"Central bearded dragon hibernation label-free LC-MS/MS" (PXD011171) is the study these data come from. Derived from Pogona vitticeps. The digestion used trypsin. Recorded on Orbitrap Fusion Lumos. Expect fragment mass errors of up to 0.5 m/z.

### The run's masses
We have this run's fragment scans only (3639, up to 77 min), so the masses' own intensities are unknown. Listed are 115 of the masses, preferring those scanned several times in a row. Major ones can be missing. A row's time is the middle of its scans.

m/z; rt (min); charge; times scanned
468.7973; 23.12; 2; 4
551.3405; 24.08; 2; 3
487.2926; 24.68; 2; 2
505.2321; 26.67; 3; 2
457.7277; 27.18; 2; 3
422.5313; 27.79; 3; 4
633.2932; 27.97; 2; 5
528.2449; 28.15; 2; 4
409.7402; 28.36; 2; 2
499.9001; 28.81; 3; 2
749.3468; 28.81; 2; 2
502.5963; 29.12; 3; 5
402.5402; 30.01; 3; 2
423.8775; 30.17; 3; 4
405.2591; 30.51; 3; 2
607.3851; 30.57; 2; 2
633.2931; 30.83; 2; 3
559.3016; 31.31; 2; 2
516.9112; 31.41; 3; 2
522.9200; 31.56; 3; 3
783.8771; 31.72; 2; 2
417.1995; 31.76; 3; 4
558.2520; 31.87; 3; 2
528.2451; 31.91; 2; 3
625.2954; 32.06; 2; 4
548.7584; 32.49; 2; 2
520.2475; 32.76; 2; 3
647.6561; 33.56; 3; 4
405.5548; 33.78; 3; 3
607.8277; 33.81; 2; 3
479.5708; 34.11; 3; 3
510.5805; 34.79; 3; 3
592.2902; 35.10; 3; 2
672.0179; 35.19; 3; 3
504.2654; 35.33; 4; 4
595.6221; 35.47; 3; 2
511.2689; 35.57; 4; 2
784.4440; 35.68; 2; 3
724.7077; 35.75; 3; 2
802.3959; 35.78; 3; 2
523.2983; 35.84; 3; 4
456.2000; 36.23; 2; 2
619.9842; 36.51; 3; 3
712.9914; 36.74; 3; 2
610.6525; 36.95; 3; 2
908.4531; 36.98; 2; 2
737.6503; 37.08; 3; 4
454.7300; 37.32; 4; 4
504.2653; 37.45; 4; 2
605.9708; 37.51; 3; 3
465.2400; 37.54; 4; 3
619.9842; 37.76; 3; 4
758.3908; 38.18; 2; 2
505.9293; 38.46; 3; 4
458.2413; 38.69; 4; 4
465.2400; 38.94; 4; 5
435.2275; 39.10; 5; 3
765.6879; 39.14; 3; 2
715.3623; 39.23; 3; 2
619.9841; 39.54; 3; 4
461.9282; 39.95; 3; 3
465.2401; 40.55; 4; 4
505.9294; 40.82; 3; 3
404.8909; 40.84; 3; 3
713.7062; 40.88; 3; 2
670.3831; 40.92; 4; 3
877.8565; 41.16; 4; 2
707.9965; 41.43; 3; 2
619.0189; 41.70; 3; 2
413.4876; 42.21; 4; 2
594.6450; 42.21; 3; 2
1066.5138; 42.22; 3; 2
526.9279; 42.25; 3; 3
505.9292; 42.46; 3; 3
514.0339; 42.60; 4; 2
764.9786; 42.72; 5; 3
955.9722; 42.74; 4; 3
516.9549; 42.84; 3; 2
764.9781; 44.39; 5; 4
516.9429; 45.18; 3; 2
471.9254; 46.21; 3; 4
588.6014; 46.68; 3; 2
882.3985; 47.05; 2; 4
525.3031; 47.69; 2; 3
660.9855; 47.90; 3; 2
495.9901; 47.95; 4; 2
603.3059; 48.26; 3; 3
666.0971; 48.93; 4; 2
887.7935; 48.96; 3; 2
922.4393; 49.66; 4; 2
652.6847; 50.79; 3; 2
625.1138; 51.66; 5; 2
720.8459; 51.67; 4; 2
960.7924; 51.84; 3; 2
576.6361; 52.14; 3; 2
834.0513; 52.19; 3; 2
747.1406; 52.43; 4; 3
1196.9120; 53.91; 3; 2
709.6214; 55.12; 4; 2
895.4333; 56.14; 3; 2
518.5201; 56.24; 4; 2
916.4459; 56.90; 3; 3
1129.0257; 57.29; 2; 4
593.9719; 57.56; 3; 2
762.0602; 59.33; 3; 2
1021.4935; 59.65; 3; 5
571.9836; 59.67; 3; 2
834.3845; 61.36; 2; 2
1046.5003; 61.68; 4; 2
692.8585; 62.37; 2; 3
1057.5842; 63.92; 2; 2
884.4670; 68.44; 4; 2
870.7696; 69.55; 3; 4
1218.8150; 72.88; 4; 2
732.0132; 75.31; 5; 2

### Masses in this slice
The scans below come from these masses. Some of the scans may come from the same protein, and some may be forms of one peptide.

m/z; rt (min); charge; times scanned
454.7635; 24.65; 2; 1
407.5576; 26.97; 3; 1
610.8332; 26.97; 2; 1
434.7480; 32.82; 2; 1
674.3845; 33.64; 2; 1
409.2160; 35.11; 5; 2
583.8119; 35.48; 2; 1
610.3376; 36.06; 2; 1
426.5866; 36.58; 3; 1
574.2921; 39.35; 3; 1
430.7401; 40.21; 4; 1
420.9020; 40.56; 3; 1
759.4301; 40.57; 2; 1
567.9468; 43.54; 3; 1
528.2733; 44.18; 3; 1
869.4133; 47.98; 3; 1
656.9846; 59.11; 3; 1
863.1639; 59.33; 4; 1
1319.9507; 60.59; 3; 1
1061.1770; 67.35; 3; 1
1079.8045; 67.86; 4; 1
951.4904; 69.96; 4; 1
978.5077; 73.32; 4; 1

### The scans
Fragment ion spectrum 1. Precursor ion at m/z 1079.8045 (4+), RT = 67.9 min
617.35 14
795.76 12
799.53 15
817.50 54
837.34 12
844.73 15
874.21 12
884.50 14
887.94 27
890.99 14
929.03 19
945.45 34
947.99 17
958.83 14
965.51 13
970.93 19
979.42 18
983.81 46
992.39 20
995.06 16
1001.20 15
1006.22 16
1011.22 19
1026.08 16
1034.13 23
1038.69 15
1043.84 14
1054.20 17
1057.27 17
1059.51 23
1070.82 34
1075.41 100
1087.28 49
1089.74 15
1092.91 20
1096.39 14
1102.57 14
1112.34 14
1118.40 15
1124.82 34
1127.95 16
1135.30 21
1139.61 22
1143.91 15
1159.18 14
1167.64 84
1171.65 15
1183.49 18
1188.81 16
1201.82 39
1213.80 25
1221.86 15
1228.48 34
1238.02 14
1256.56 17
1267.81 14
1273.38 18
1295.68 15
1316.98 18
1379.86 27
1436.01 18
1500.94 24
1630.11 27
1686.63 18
Best hit: unknown

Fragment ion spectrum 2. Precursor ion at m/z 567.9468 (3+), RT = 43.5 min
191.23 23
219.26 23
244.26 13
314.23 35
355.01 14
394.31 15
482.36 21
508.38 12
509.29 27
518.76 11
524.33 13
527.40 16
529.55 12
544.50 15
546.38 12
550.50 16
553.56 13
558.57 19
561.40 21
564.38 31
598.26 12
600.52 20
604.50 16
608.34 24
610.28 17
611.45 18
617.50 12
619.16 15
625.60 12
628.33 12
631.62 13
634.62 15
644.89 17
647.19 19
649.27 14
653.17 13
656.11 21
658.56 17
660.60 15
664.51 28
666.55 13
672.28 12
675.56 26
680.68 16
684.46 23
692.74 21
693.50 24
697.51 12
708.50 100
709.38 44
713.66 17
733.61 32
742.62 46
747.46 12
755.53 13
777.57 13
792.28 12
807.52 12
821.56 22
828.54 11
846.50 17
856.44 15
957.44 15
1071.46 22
Best hit: AFVGQKNTFTVDC(cam)SK - 99%
Protein: Filamin-C isoform X1 (FLNC, A0ABM5GLI9)
Ions assigned: a2 191.23 | b2 219.26 | y3 394.31 | y4 509.29 | y10 2+ 600.52 | y5 608.34 | y11 2+ 664.51 | y6 709.38 | y13-H2O 2+ 733.61 | y13 2+ 742.62 | b8-H2O 828.54 | b8 846.50 | y7 856.44 | y8 957.44 | y9 1071.46

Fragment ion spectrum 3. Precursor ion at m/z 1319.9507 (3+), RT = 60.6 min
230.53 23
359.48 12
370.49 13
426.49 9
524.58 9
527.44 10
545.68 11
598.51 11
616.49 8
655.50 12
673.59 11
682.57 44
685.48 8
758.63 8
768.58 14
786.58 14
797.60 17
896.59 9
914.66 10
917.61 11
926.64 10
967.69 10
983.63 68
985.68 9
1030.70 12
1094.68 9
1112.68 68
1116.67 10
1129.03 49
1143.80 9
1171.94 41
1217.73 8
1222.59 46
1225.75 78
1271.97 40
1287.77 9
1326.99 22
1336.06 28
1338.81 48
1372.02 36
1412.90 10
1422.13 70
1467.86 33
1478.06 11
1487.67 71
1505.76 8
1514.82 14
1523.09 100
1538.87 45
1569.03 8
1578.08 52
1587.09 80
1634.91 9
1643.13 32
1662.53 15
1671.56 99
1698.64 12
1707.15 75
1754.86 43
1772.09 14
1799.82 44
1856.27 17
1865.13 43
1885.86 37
Best hit: TQEGEAGLQAMTAQVTSPSGKMSEAEIIEGEDSAYSVR - 99%
Protein: Filamin-C isoform X1 (FLNC, A0ABM5GLI9)
Ions assigned: y4 524.58 | b5-H2O 527.44 | b6 616.49 | b7-H2O 655.50 | y6 682.57 | b8-H2O 768.58 | b8 786.58 | y7 797.60 | b9-H2O 896.59 | b9 914.66 | y8 926.64 | b10-H2O 967.69 | y9 983.63 | b10 985.68 | y10 1112.68 | b11 1116.67 | y22 2+ 1171.94 | b12 1217.73 | y11 1225.75 | y24 2+ 1271.97 | y25-H2O 2+ 1326.99 | y25 2+ 1336.06 | y12 1338.81 | y27-H2O 2+ 1412.90 | y27 2+ 1422.13 | y13 1467.86 | y28 2+ 1487.67 | y29 2+ 1523.09 | y14 1538.87 | y30-H2O 2+ 1578.08 | y30 2+ 1587.09 | y33-H2O 2+ 1698.64 | y16 1754.86 | y34 2+ 1772.09 | y36 2+ 1865.13 | y17 1885.86

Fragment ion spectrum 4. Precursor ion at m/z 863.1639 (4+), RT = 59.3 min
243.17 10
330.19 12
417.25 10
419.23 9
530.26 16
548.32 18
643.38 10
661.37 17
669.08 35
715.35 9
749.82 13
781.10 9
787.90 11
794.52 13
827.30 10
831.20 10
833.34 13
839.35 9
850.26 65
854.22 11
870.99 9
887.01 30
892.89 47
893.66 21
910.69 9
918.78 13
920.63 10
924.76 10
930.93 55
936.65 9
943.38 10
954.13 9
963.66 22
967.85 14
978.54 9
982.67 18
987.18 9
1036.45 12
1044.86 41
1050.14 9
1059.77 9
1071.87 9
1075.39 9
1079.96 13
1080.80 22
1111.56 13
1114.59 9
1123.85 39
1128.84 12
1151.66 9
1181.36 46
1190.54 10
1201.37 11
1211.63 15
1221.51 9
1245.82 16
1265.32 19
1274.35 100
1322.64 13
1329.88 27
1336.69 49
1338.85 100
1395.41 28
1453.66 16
Best hit: MSEAEIIEGEDSAYSVRFVPQEMGPHTVNVK - 99%
Protein: Filamin-C isoform X1 (FLNC, A0ABM5GLI9)
Ions assigned: b3-H2O 330.19 | b4 419.23 | b5-H2O 530.26 | b5 548.32 | b6-H2O 643.38 | b6 661.37 | y12 2+ 669.08 | y7 794.52 | y24 3+ 892.89 | y25 3+ 930.93 | y9 982.67 | y18 2+ 1044.86 | y10 1111.56 | y20 2+ 1123.85 | y21 2+ 1181.36 | y22 2+ 1245.82 | y23 2+ 1274.35 | y24-H2O 2+ 1329.88 | y12 1336.69 | y24 2+ 1338.85 | y25 2+ 1395.41

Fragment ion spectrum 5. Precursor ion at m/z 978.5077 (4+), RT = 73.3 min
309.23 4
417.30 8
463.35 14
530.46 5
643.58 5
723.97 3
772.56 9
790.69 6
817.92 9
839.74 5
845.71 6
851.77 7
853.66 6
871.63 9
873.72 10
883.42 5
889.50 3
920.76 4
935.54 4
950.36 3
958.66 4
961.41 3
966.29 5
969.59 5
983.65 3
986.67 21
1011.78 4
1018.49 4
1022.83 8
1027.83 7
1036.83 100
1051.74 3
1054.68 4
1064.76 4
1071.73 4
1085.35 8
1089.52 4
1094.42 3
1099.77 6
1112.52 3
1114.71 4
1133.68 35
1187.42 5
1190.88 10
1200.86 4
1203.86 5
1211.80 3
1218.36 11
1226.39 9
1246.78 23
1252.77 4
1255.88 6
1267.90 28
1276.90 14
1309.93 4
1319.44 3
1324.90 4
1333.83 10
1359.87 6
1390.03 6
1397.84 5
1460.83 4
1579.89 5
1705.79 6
Best hit: AKLTC(cam)TPDMAYGTTGHPGVIPPNATLIFDVELLRIE - 99%
Protein: peptidylprolyl isomerase (FKBP1B, A0A6J0TC11)
Ions assigned: y3 417.30 | y4 530.46 | y5 643.58 | y6 772.56 | b24 3+ 817.92 | y7 871.63 | y16 2+ 920.76 | y8-NH3 969.59 | y8 986.67 | b9 1018.49 | b20 2+ 1036.83 | b21 2+ 1085.35 | b10 1089.52 | y9 1133.68 | b23 2+ 1190.88 | y22 2+ 1200.86 | b24 2+ 1226.39 | y10 1246.78 | b11 1252.77 | b25-H2O 2+ 1267.90 | b25 2+ 1276.90 | y11 1359.87 | y12 1460.83 | b16 1705.79

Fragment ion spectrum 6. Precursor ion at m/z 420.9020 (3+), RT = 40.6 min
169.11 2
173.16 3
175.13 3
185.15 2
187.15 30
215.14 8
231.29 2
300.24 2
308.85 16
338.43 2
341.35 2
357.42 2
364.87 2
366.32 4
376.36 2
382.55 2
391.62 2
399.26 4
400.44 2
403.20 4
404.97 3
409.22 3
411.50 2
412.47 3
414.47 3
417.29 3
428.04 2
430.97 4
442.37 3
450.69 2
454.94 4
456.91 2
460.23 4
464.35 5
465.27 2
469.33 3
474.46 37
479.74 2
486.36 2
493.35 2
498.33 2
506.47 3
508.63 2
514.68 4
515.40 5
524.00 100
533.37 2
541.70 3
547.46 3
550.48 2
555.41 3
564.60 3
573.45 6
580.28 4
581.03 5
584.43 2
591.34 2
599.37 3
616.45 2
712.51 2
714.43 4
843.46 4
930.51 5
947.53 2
Best hit: TLVSEDTARIR - 99%
Protein: Protein kinase C and casein kinase II substrate protein 3-like isoform X1 (LOC110078592, A0ABM5GSM1)
Ions assigned: y1 175.13 | a2 187.15 | b2 215.14 | y5 2+ 308.85 | y6 2+ 366.32 | y8 2+ 474.46 | y9 2+ 524.00 | y5 616.45 | y8 947.53

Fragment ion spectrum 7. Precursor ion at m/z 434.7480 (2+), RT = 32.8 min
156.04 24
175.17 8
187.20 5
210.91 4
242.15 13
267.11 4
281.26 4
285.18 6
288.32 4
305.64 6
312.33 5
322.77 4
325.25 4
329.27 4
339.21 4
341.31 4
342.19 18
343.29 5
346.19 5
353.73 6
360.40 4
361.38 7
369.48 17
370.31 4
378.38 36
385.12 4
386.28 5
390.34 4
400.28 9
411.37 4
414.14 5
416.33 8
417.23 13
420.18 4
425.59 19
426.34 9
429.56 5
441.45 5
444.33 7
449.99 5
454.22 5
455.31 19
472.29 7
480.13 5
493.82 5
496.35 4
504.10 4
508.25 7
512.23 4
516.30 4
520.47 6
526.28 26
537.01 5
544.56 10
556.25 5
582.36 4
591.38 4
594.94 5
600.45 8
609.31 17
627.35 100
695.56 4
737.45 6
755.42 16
Best hit: IKTALGEH - 99%
Protein: Alpha-fetoprotein-like (LOC110089918, A0A6J0V7Y0)
Ions assigned: y1 156.04 | b2 242.15 | y2-H2O 267.11 | y2 285.18 | b3-H2O 325.25 | y3 342.19 | b3 343.29 | y7-H2O 2+ 369.48 | y7 2+ 378.38 | prec-H2O 2+ 425.59 | y4 455.31 | y5-H2O 508.25 | y5 526.28 | y6-H2O 609.31 | y6 627.35 | y7-H2O 737.45 | y7 755.42

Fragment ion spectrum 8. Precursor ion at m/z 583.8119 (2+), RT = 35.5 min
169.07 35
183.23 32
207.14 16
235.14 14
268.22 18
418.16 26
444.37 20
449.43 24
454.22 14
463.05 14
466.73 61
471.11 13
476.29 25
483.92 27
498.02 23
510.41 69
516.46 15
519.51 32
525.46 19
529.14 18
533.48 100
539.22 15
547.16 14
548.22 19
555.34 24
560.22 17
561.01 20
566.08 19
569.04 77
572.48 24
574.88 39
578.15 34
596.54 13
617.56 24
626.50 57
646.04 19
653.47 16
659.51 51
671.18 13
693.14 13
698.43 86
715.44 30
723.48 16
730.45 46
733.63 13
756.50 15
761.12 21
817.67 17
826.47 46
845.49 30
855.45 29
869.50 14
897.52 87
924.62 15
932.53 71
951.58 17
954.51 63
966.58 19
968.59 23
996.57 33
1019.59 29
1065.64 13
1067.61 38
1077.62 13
Best hit: FSSDASKVVAR - 99%
Protein: Filamin-C isoform X1 (FLNC, A0ABM5GLI9)
Ions assigned: a2 207.14 | b2 235.14 | y4 444.37 | y9 2+ 466.73 | y10 2+ 510.41 | y5-NH3 555.34 | y5 572.48 | prec-H2O 2+ 574.88 | y6 659.51 | b7 723.48 | y7 730.45 | y8 845.49 | y9 932.53 | y10 1019.59

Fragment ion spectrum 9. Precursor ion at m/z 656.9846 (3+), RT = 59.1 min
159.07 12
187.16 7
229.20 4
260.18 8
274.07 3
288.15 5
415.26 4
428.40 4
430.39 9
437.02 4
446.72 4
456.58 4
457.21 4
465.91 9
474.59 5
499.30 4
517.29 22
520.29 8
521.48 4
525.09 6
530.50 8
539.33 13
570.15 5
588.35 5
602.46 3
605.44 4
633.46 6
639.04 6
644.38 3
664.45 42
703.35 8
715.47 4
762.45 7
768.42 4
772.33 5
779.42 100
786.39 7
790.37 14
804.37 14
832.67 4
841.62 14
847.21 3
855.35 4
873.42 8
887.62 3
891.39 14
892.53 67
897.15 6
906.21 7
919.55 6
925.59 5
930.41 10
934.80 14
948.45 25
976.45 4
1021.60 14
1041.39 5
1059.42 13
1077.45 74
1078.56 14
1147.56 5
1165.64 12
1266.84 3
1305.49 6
Best hit: TGEGKDDTSGELDFSGLLK - 99%
Protein: Myosin-binding protein C, fast-type isoform X1 (MYBPC2, A0A6J0UT60)
Ions assigned: b2 159.07 | y3 2+ 187.16 | b3 288.15 | y4 430.39 | b10-H2O 2+ 465.91 | y5-H2O 499.30 | y5 517.29 | b11-H2O 2+ 530.50 | b11 2+ 539.33 | b6 588.35 | b13-H2O 2+ 644.38 | y6 664.45 | b7 703.35 | y7-NH3 762.45 | y7 779.42 | b8-H2O 786.39 | b8 804.37 | y16 2+ 841.62 | b17 2+ 855.35 | b9-H2O 873.42 | b9 891.39 | y8 892.53 | y17 2+ 906.21 | b10-H2O 930.41 | y18 2+ 934.80 | b10 948.45 | y9 1021.60 | b11-H2O 1059.42 | b11 1077.45 | y11 1165.64 | b13 1305.49

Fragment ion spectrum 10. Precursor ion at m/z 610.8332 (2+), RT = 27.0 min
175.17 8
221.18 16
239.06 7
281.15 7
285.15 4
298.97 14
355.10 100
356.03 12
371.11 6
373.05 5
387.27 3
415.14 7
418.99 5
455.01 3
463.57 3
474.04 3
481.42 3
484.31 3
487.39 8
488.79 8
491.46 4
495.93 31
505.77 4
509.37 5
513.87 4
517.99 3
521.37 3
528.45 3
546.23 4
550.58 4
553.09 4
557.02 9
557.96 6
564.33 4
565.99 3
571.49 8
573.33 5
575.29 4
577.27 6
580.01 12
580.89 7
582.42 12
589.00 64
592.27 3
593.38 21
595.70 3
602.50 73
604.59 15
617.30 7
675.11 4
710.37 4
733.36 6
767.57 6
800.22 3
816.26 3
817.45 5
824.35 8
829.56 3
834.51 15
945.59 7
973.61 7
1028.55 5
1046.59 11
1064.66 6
Best hit: TERTEISKTR - 99%
Protein: Filamin-C isoform X1 (FLNC, A0ABM5GLI9)
Ions assigned: y1 175.17 | y4 491.46 | y8 2+ 495.93 | y5 604.59 | b5 617.30 | y6 733.36 | y7 834.51 | b8 945.59 | y8-NH3 973.61 | b9-H2O 1028.55 | b9 1046.59

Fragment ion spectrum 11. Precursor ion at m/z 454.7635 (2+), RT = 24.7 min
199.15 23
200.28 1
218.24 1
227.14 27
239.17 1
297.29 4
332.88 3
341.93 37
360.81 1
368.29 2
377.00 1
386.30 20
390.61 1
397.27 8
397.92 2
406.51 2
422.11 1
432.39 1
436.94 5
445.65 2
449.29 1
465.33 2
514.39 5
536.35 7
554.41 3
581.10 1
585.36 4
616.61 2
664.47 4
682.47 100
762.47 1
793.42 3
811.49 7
Best hit: PEPAKPAAK - 99%
Protein: Myosin-binding protein C, fast-type isoform X1 (MYBPC2, A0A6J0UT60)
Ions assigned: a2 199.15 | y2 218.24 | b2 227.14 | y7 2+ 341.93 | y4-H2O 368.29 | y4 386.30 | y8-H2O 2+ 397.27 | y5 514.39 | y6 585.36 | y7-H2O 664.47 | y7 682.47 | b8 762.47 | y8-H2O 793.42 | y8 811.49

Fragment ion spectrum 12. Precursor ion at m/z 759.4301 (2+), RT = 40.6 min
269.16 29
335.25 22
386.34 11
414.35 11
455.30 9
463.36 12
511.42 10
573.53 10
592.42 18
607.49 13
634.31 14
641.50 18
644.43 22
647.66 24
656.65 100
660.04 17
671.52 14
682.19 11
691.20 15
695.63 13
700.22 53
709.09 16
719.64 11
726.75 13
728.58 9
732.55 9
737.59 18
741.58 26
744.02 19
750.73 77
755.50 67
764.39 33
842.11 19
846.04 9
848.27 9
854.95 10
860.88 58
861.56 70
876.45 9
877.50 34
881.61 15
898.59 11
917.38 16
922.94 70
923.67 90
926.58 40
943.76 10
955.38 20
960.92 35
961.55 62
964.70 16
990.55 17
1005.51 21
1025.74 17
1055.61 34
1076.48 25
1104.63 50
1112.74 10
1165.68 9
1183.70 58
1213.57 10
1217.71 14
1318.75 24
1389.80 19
Best hit: unassigned

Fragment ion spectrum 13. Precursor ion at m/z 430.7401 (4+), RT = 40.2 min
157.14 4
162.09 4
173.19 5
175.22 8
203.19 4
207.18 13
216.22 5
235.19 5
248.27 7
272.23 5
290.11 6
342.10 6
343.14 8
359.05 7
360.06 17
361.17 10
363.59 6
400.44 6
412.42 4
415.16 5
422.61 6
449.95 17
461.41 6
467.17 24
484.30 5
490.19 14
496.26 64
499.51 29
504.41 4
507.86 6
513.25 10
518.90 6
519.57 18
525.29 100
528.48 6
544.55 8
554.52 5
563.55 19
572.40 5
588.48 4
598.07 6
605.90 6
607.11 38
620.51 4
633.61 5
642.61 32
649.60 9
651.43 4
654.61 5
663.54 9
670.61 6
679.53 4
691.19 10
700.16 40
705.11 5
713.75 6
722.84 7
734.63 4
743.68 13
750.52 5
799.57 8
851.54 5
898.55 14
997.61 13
Relative to scan 8, this peptide measures about 553.32 Da heavier. Shared peaks include that scan's b2. Moved by the same mass, divided by the ion's charge: scan 8's y4 to 997.61 (y10 here), y9 2+ to 743.68 (y15 2+ here).
Best hit: FSSDASKVVARGPGLTK - 99%
Protein: Filamin-C isoform X1 (FLNC, A0ABM5GLI9)
Ions assigned: a2 207.18 | b2 235.19 | y2 248.27 | y9 2+ 449.95 | y14 3+ 467.17 | y15 3+ 496.26 | y10 2+ 499.51 | y16 3+ or b16 3+ 525.29 | y11 2+ 563.55 | y6 572.40 | y12 2+ 607.11 | y13 2+ 642.61 | y14-H2O 2+ 691.19 | y14 2+ 700.16 | y15 2+ 743.68 | y8 799.57 | y9 898.55 | y10 997.61

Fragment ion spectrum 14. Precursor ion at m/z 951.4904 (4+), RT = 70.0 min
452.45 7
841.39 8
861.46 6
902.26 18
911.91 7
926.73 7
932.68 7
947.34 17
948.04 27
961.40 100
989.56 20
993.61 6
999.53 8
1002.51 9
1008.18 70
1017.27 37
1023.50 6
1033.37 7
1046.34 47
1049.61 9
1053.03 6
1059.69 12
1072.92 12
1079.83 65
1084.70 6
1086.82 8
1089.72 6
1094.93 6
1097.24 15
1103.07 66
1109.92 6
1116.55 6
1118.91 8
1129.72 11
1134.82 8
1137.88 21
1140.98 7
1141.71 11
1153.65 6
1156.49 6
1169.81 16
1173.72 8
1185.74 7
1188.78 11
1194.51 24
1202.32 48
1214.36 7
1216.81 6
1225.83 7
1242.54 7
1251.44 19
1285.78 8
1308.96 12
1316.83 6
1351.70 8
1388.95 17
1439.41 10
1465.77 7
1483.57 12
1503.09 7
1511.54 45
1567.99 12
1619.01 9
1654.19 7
Best hit: QAPSIATIGSTC(cam)DLNLKIPGNWFQMVSAQERLTR - 90%
Protein: Filamin-C isoform X1 (FLNC, A0ABM5GLI9)
Ions assigned: y15 2+ 911.91 | prec-H2O 4+ 947.34 | a11 999.53 | y26 3+ or y17-H2O 2+ 1008.18 | y17 2+ 1017.27 | y9 1059.69 | y29 3+ 1103.07 | y19 2+ 1137.88 | b22 2+ or y31 3+ 1169.81 | y10-NH3 1173.72 | y20-H2O 2+ 1185.74 | y20 2+ 1194.51 | y32 3+ 1202.32 | y33 3+ 1225.83 | y21 2+ 1251.44 | y22 2+ 1308.96 | y23 2+ 1388.95 | y24 2+ 1439.41 | y26 2+ 1511.54 | y27 2+ 1567.99 | y29 2+ 1654.19

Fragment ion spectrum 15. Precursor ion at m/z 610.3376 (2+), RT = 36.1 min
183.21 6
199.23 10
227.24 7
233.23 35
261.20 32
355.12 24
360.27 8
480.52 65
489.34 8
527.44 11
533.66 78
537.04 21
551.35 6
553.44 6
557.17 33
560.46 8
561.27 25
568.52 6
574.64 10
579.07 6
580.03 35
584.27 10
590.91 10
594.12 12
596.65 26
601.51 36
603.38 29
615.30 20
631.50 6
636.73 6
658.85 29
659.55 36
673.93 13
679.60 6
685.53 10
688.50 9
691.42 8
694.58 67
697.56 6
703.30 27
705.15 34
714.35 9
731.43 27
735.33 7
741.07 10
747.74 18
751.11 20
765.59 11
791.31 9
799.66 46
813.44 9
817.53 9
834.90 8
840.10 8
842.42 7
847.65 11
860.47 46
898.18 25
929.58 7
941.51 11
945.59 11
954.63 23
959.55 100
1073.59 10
Best hit: FIVEKAEQQK - 99%
Protein: Prohibitin (PHB1, A0A6J0VCA7)
Ions assigned: a2 233.23 | b2 261.20 | b3 360.27 | y8 2+ 480.52 | b4 489.34 | y9 2+ 537.04 | prec-H2O 2+ 601.51 | y5 603.38 | b6 688.50 | y6 731.43 | b7 817.53 | y7-H2O 842.42 | y7 860.47 | y8-H2O 941.51 | b8 945.59 | y8 959.55 | b9 1073.59

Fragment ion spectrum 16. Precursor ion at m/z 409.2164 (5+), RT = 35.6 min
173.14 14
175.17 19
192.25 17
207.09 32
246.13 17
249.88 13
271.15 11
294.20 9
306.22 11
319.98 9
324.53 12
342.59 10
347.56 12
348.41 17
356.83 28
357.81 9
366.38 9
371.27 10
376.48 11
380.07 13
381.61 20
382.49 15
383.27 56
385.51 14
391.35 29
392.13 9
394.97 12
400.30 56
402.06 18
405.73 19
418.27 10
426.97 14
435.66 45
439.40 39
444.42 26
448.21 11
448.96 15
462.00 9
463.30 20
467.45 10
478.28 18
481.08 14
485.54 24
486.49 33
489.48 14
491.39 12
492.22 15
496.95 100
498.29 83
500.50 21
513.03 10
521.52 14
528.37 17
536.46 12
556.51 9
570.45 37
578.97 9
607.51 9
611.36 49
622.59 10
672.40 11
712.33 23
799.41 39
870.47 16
Best hit: SSFRHGSKLATASTIDHAR - 99%
Protein: Myelin basic protein (MBP, A0ABM5GB13)
Ions assigned: y1 175.17 | y2 246.13 | a3 294.20 | y5 2+ 306.22 | y3 383.27 | y7 2+ 400.30 | b8 2+ or b13 3+ 444.42 | b4 478.28 | y9 2+ 486.49 | y4 498.29 | b10 2+ 536.46 | y5 611.36 | b12 2+ 622.59 | b6 672.40 | y6 712.33 | y7 799.41 | y8 870.47

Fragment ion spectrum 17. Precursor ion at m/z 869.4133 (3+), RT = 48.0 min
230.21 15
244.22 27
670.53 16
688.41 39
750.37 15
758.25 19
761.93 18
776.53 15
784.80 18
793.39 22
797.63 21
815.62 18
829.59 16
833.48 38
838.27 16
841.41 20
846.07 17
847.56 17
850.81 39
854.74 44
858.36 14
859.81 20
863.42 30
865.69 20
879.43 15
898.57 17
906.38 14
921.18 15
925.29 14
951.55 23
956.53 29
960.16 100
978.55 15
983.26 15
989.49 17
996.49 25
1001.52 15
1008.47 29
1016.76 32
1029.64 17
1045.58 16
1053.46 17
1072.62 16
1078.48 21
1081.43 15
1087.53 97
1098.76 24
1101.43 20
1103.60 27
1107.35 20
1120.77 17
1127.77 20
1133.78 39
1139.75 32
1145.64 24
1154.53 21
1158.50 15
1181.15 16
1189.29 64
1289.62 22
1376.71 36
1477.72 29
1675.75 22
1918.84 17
Best hit: TKSEELPESQTSGEFYEKYEPK - 99%
Protein: phosphorylase kinase (PHKG1, A0ABM5EMS7)
Ions assigned: b2 230.21 | y2 244.22 | b6 688.41 | y6-NH3 776.53 | y6 793.39 | prec-H2O 3+ 863.42 | b16-H2O 2+ 898.57 | y7 956.53 | y16 2+ 960.16 | b9 1001.52 | y17 2+ 1016.76 | y18 2+ 1081.43 | y8 1103.60 | y19 2+ 1145.64 | y20 2+ 1189.29 | y10 1289.62 | y11 1376.71 | y12 1477.72 | y14-NH3 1675.75 | y16 1918.84

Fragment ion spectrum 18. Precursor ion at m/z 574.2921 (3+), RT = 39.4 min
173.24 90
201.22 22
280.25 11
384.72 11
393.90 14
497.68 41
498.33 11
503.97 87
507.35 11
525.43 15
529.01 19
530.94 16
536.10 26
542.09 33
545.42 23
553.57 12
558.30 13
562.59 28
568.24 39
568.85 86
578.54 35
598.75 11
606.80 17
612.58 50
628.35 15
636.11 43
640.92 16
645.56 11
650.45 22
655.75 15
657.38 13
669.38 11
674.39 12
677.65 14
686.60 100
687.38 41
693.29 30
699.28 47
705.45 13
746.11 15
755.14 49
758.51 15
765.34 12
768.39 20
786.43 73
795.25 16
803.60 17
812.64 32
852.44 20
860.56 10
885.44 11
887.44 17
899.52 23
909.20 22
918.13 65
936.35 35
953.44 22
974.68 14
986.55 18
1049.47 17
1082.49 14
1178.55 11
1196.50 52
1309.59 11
Best hit: PDHTDVSLAPEERVR - 99%
Protein: STAM-binding protein (STAMBP, A0A6J0SPN8)
Ions assigned: y4 2+ or y7-H2O 3+ 280.25 | y13 3+ 503.97 | y9 2+ 529.01 | y14 3+ 542.09 | prec-H2O 3+ 568.24 | y10 2+ 578.54 | y11 2+ 636.11 | y12 2+ 686.60 | y13-H2O 2+ 746.11 | y13 2+ 755.14 | y6-NH3 768.39 | y14-H2O 2+ 803.60 | y14 2+ 812.64 | b9 936.35

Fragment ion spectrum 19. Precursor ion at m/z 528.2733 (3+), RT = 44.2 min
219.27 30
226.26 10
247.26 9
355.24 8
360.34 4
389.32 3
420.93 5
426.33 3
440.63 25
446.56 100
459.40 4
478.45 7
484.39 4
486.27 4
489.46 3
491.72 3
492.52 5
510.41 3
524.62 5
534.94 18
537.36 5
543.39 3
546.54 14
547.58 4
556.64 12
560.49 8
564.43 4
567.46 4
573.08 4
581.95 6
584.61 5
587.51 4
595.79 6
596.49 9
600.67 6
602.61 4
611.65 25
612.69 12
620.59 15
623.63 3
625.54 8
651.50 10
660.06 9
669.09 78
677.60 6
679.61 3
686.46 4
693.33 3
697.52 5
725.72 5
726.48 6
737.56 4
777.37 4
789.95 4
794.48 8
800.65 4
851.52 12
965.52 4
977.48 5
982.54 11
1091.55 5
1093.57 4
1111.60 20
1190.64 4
Relative to scan 4, the neutral mass is about 1866.83 Da lighter. Shared peaks include that scan's y7, y9, y10 and y12 2+.
Best hit: FVPQEMGPHTVNVK - 99%
Protein: Filamin-C isoform X1 (FLNC, A0ABM5GLI9)
Ions assigned: a2 219.27 | b2 247.26 | y3 360.34 | y8 2+ 426.33 | y12 3+ 446.56 | y4 459.40 | y9 2+ 491.72 | y5-NH3 543.39 | y10 2+ 556.64 | y5 560.49 | y11 2+ 620.59 | y12-H2O 2+ 660.06 | y12 2+ 669.09 | y6 697.52 | y7 794.48 | y8 851.52 | y9-NH3 965.52 | y9 982.54 | y10-H2O 1093.57 | y10 1111.60

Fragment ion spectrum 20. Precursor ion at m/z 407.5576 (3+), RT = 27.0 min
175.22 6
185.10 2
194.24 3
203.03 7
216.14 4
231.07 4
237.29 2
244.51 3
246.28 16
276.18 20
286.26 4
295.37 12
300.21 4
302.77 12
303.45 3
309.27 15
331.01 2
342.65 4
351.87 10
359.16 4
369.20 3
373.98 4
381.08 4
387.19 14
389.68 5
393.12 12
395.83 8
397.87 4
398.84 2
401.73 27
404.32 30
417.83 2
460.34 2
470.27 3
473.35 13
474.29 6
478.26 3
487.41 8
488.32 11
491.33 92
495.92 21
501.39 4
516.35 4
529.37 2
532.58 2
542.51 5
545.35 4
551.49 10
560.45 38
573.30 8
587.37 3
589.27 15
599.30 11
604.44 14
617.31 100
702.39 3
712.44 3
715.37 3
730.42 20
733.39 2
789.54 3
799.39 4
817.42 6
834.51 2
The same neutral mass as scan 10, in a different charge state and at about the same time. Recurring here: scan 10's b5, y1, y4, y5, y6, y7 and y8 2+.
Best hit: TERTEISKTR - 99%
Protein: Filamin-C isoform X1 (FLNC, A0ABM5GLI9)
Ions assigned: y1 175.22 | b2 231.07 | y4 2+ 246.28 | y2 276.18 | y5 2+ 302.77 | b5 2+ 309.27 | b3-H2O 369.20 | b3 387.19 | prec-H2O 3+ 401.73 | y3 404.32 | b4-H2O 470.27 | b8 2+ or y4-H2O 473.35 | b4 488.32 | y4 491.33 | y8 2+ 495.92 | y9-H2O 2+ 551.49 | y9 2+ 560.45 | b5-H2O 599.30 | y5 604.44 | b5 617.31 | b6-H2O 712.44 | b6 730.42 | y6 733.39 | b7-H2O 799.39 | b7 817.42 | y7 834.51

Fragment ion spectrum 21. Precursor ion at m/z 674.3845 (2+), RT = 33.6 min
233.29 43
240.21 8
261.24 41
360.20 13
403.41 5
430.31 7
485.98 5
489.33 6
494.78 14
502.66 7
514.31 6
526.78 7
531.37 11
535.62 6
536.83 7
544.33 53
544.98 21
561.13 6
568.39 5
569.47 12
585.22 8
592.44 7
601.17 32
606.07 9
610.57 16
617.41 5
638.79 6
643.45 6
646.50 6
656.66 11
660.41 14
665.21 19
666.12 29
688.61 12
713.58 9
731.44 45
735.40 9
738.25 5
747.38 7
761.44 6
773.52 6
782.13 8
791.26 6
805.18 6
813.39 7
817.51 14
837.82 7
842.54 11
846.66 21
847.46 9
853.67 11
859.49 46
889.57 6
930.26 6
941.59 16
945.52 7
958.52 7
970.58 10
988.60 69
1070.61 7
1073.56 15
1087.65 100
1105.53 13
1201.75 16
Relative to scan 15, this peptide measures about 128.09 Da heavier. Recurring here: that scan's b2, b3, b4, b7, b8 and b9. Moved by the same mass, divided by the ion's charge: scan 15's y5 to 731.44 (y6 here), y6 to 859.49 (y7 here), y7 to 988.60 (y8 here), y8 to 1087.65 (y9 here), y8 2+ to 544.33 (y9 2+ here).
Best hit: FIVEKAEQQKK - 99%
Protein: Prohibitin (PHB1, A0A6J0VCA7)
Ions assigned: a2 233.29 | b2 261.24 | b3 360.20 | y3 403.41 | y7 2+ 430.31 | b4 489.33 | y8 2+ 494.78 | y4-NH3 514.31 | y4 531.37 | y9 2+ 544.33 | y10 2+ 601.17 | b5 617.41 | y5-NH3 643.45 | y5 660.41 | y6 731.44 | b7 817.51 | y7-NH3 842.54 | y7 859.49 | b8 945.52 | y8-H2O 970.58 | y8 988.60 | y9-NH3 1070.61 | b9 1073.56 | y9 1087.65 | b10 1201.75

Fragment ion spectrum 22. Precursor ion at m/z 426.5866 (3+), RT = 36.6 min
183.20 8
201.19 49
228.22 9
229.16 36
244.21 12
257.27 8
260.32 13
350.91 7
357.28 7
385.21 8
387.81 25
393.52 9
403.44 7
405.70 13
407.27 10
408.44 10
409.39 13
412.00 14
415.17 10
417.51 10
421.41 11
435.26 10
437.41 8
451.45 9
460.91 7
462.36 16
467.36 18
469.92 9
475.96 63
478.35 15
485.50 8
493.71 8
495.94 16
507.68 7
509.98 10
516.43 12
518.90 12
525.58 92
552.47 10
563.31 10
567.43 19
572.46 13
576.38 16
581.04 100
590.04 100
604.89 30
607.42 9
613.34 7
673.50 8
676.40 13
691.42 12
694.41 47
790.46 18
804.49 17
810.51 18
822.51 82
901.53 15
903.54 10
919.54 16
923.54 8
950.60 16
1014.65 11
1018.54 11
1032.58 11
Best hit: VEVKKSEAFIK - 99%
Protein: Myosin-binding protein C, fast-type isoform X1 (MYBPC2, A0A6J0UT60)
Ions assigned: a2 201.19 | b2 229.16 | y2 260.32 | y9 3+ 350.91 | y3 407.27 | y7 2+ 412.00 | y8 2+ 475.96 | y4 478.35 | b9 2+ 509.98 | y9 2+ 525.58 | y10-H2O 2+ 581.04 | y10 2+ 590.04 | y5 607.42 | y6-H2O 676.40 | y6 694.41 | y7-H2O 804.49 | y7 822.51 | y8 950.60 | b9 1018.54

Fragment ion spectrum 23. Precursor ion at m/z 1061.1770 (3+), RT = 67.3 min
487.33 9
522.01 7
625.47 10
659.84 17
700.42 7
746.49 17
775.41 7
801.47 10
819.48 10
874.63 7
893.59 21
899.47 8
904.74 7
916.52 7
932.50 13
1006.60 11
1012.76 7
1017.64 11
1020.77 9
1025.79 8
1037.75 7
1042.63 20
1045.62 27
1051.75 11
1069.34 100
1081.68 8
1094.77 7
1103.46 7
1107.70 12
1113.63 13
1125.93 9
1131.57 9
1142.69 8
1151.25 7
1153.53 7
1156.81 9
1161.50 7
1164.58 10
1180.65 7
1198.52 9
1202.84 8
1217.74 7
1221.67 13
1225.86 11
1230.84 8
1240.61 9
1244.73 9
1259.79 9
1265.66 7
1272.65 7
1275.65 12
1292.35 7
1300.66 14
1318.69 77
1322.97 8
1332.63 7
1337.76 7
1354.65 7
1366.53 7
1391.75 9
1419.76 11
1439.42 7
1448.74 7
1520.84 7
Best hit: FC(cam)LPEGVELPPGDYSTTPGGTLFGTTPGGTR - 90%
Protein: Eukaryotic translation initiation factor 4E-binding protein 1 (EIF4EBP1, A0A6J0T4A9)
Ions assigned: y5 487.33 | y14 2+ 659.84 | y8 746.49 | a7 775.41 | y9 893.59 | b8 932.50 | y10 1006.60 | y21 2+ 1020.77 | b9 1045.62 | y22 2+ 1069.34 | y11 1107.70 | y23 2+ 1125.93 | b10 1142.69 | y12 1164.58 | y13 1221.67 | y25-H2O 2+ 1230.84 | y14-H2O 1300.66 | y14 1318.69 | y27 2+ 1332.63 | y15 1419.76 | y16 1520.84

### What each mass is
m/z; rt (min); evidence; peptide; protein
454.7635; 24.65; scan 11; PEPAKPAAK; MYBPC2
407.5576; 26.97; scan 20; TERTEISKTR; FLNC
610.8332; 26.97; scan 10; TERTEISKTR; FLNC
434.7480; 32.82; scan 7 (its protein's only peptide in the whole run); IKTALGEH; Alpha-fetoprotein-like (A0A6J0V7Y0) (rests on one peptide)
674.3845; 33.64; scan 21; FIVEKAEQQKK; PHB1
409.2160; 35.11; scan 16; SSFRHGSKLATASTIDHAR; MBP
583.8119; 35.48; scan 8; FSSDASKVVAR; FLNC
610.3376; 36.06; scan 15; FIVEKAEQQK; PHB1
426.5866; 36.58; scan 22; VEVKKSEAFIK; MYBPC2
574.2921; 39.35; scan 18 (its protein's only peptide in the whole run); PDHTDVSLAPEERVR; STAMBP (rests on one peptide)
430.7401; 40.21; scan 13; FSSDASKVVARGPGLTK; FLNC
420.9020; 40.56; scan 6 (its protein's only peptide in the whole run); TLVSEDTARIR; Protein kinase C and casein kinase II substrate protein 3-like isoform X1 (A0ABM5GSM1) (rests on one peptide)
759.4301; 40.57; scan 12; no label; -
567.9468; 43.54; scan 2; AFVGQKNTFTVDC(cam)SK; FLNC
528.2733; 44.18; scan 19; FVPQEMGPHTVNVK; FLNC
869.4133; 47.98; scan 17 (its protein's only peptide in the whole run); TKSEELPESQTSGEFYEKYEPK; PHKG1 (rests on one peptide)
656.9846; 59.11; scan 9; TGEGKDDTSGELDFSGLLK; MYBPC2
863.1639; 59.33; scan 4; MSEAEIIEGEDSAYSVRFVPQEMGPHTVNVK; FLNC
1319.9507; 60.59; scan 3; TQEGEAGLQAMTAQVTSPSGKMSEAEIIEGEDSAYSVR; FLNC
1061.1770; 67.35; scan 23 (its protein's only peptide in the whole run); FC(cam)LPEGVELPPGDYSTTPGGTLFGTTPGGTR; EIF4EBP1 (rests on one peptide)
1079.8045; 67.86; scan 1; no label; -
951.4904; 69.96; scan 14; QAPSIATIGSTC(cam)DLNLKIPGNWFQMVSAQERLTR; FLNC
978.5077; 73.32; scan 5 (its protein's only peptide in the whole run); AKLTC(cam)TPDMAYGTTGHPGVIPPNATLIFDVELLRIE; FKBP1B (rests on one peptide)

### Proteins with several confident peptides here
- Scans 2, 3, 4, 8, 10, 13, 14, 19 and 20: 8 peptides of Filamin-C isoform X1 (FLNC, A0ABM5GLI9). These scans cover residues 2147-2180, 2192-2201, 2244-2295 and 2639-2670 of its 2733 residues.
- Scans 9, 11 and 22: 3 peptides of Myosin-binding protein C, fast-type isoform X1 (MYBPC2, A0A6J0UT60). These scans cover residues 2-10, 170-188 and 253-263 of its 1143 residues.
- Scans 15 and 21: 2 peptides of Prohibitin (PHB1, A0A6J0VCA7). These scans cover residues 198-208 of its 272 residues.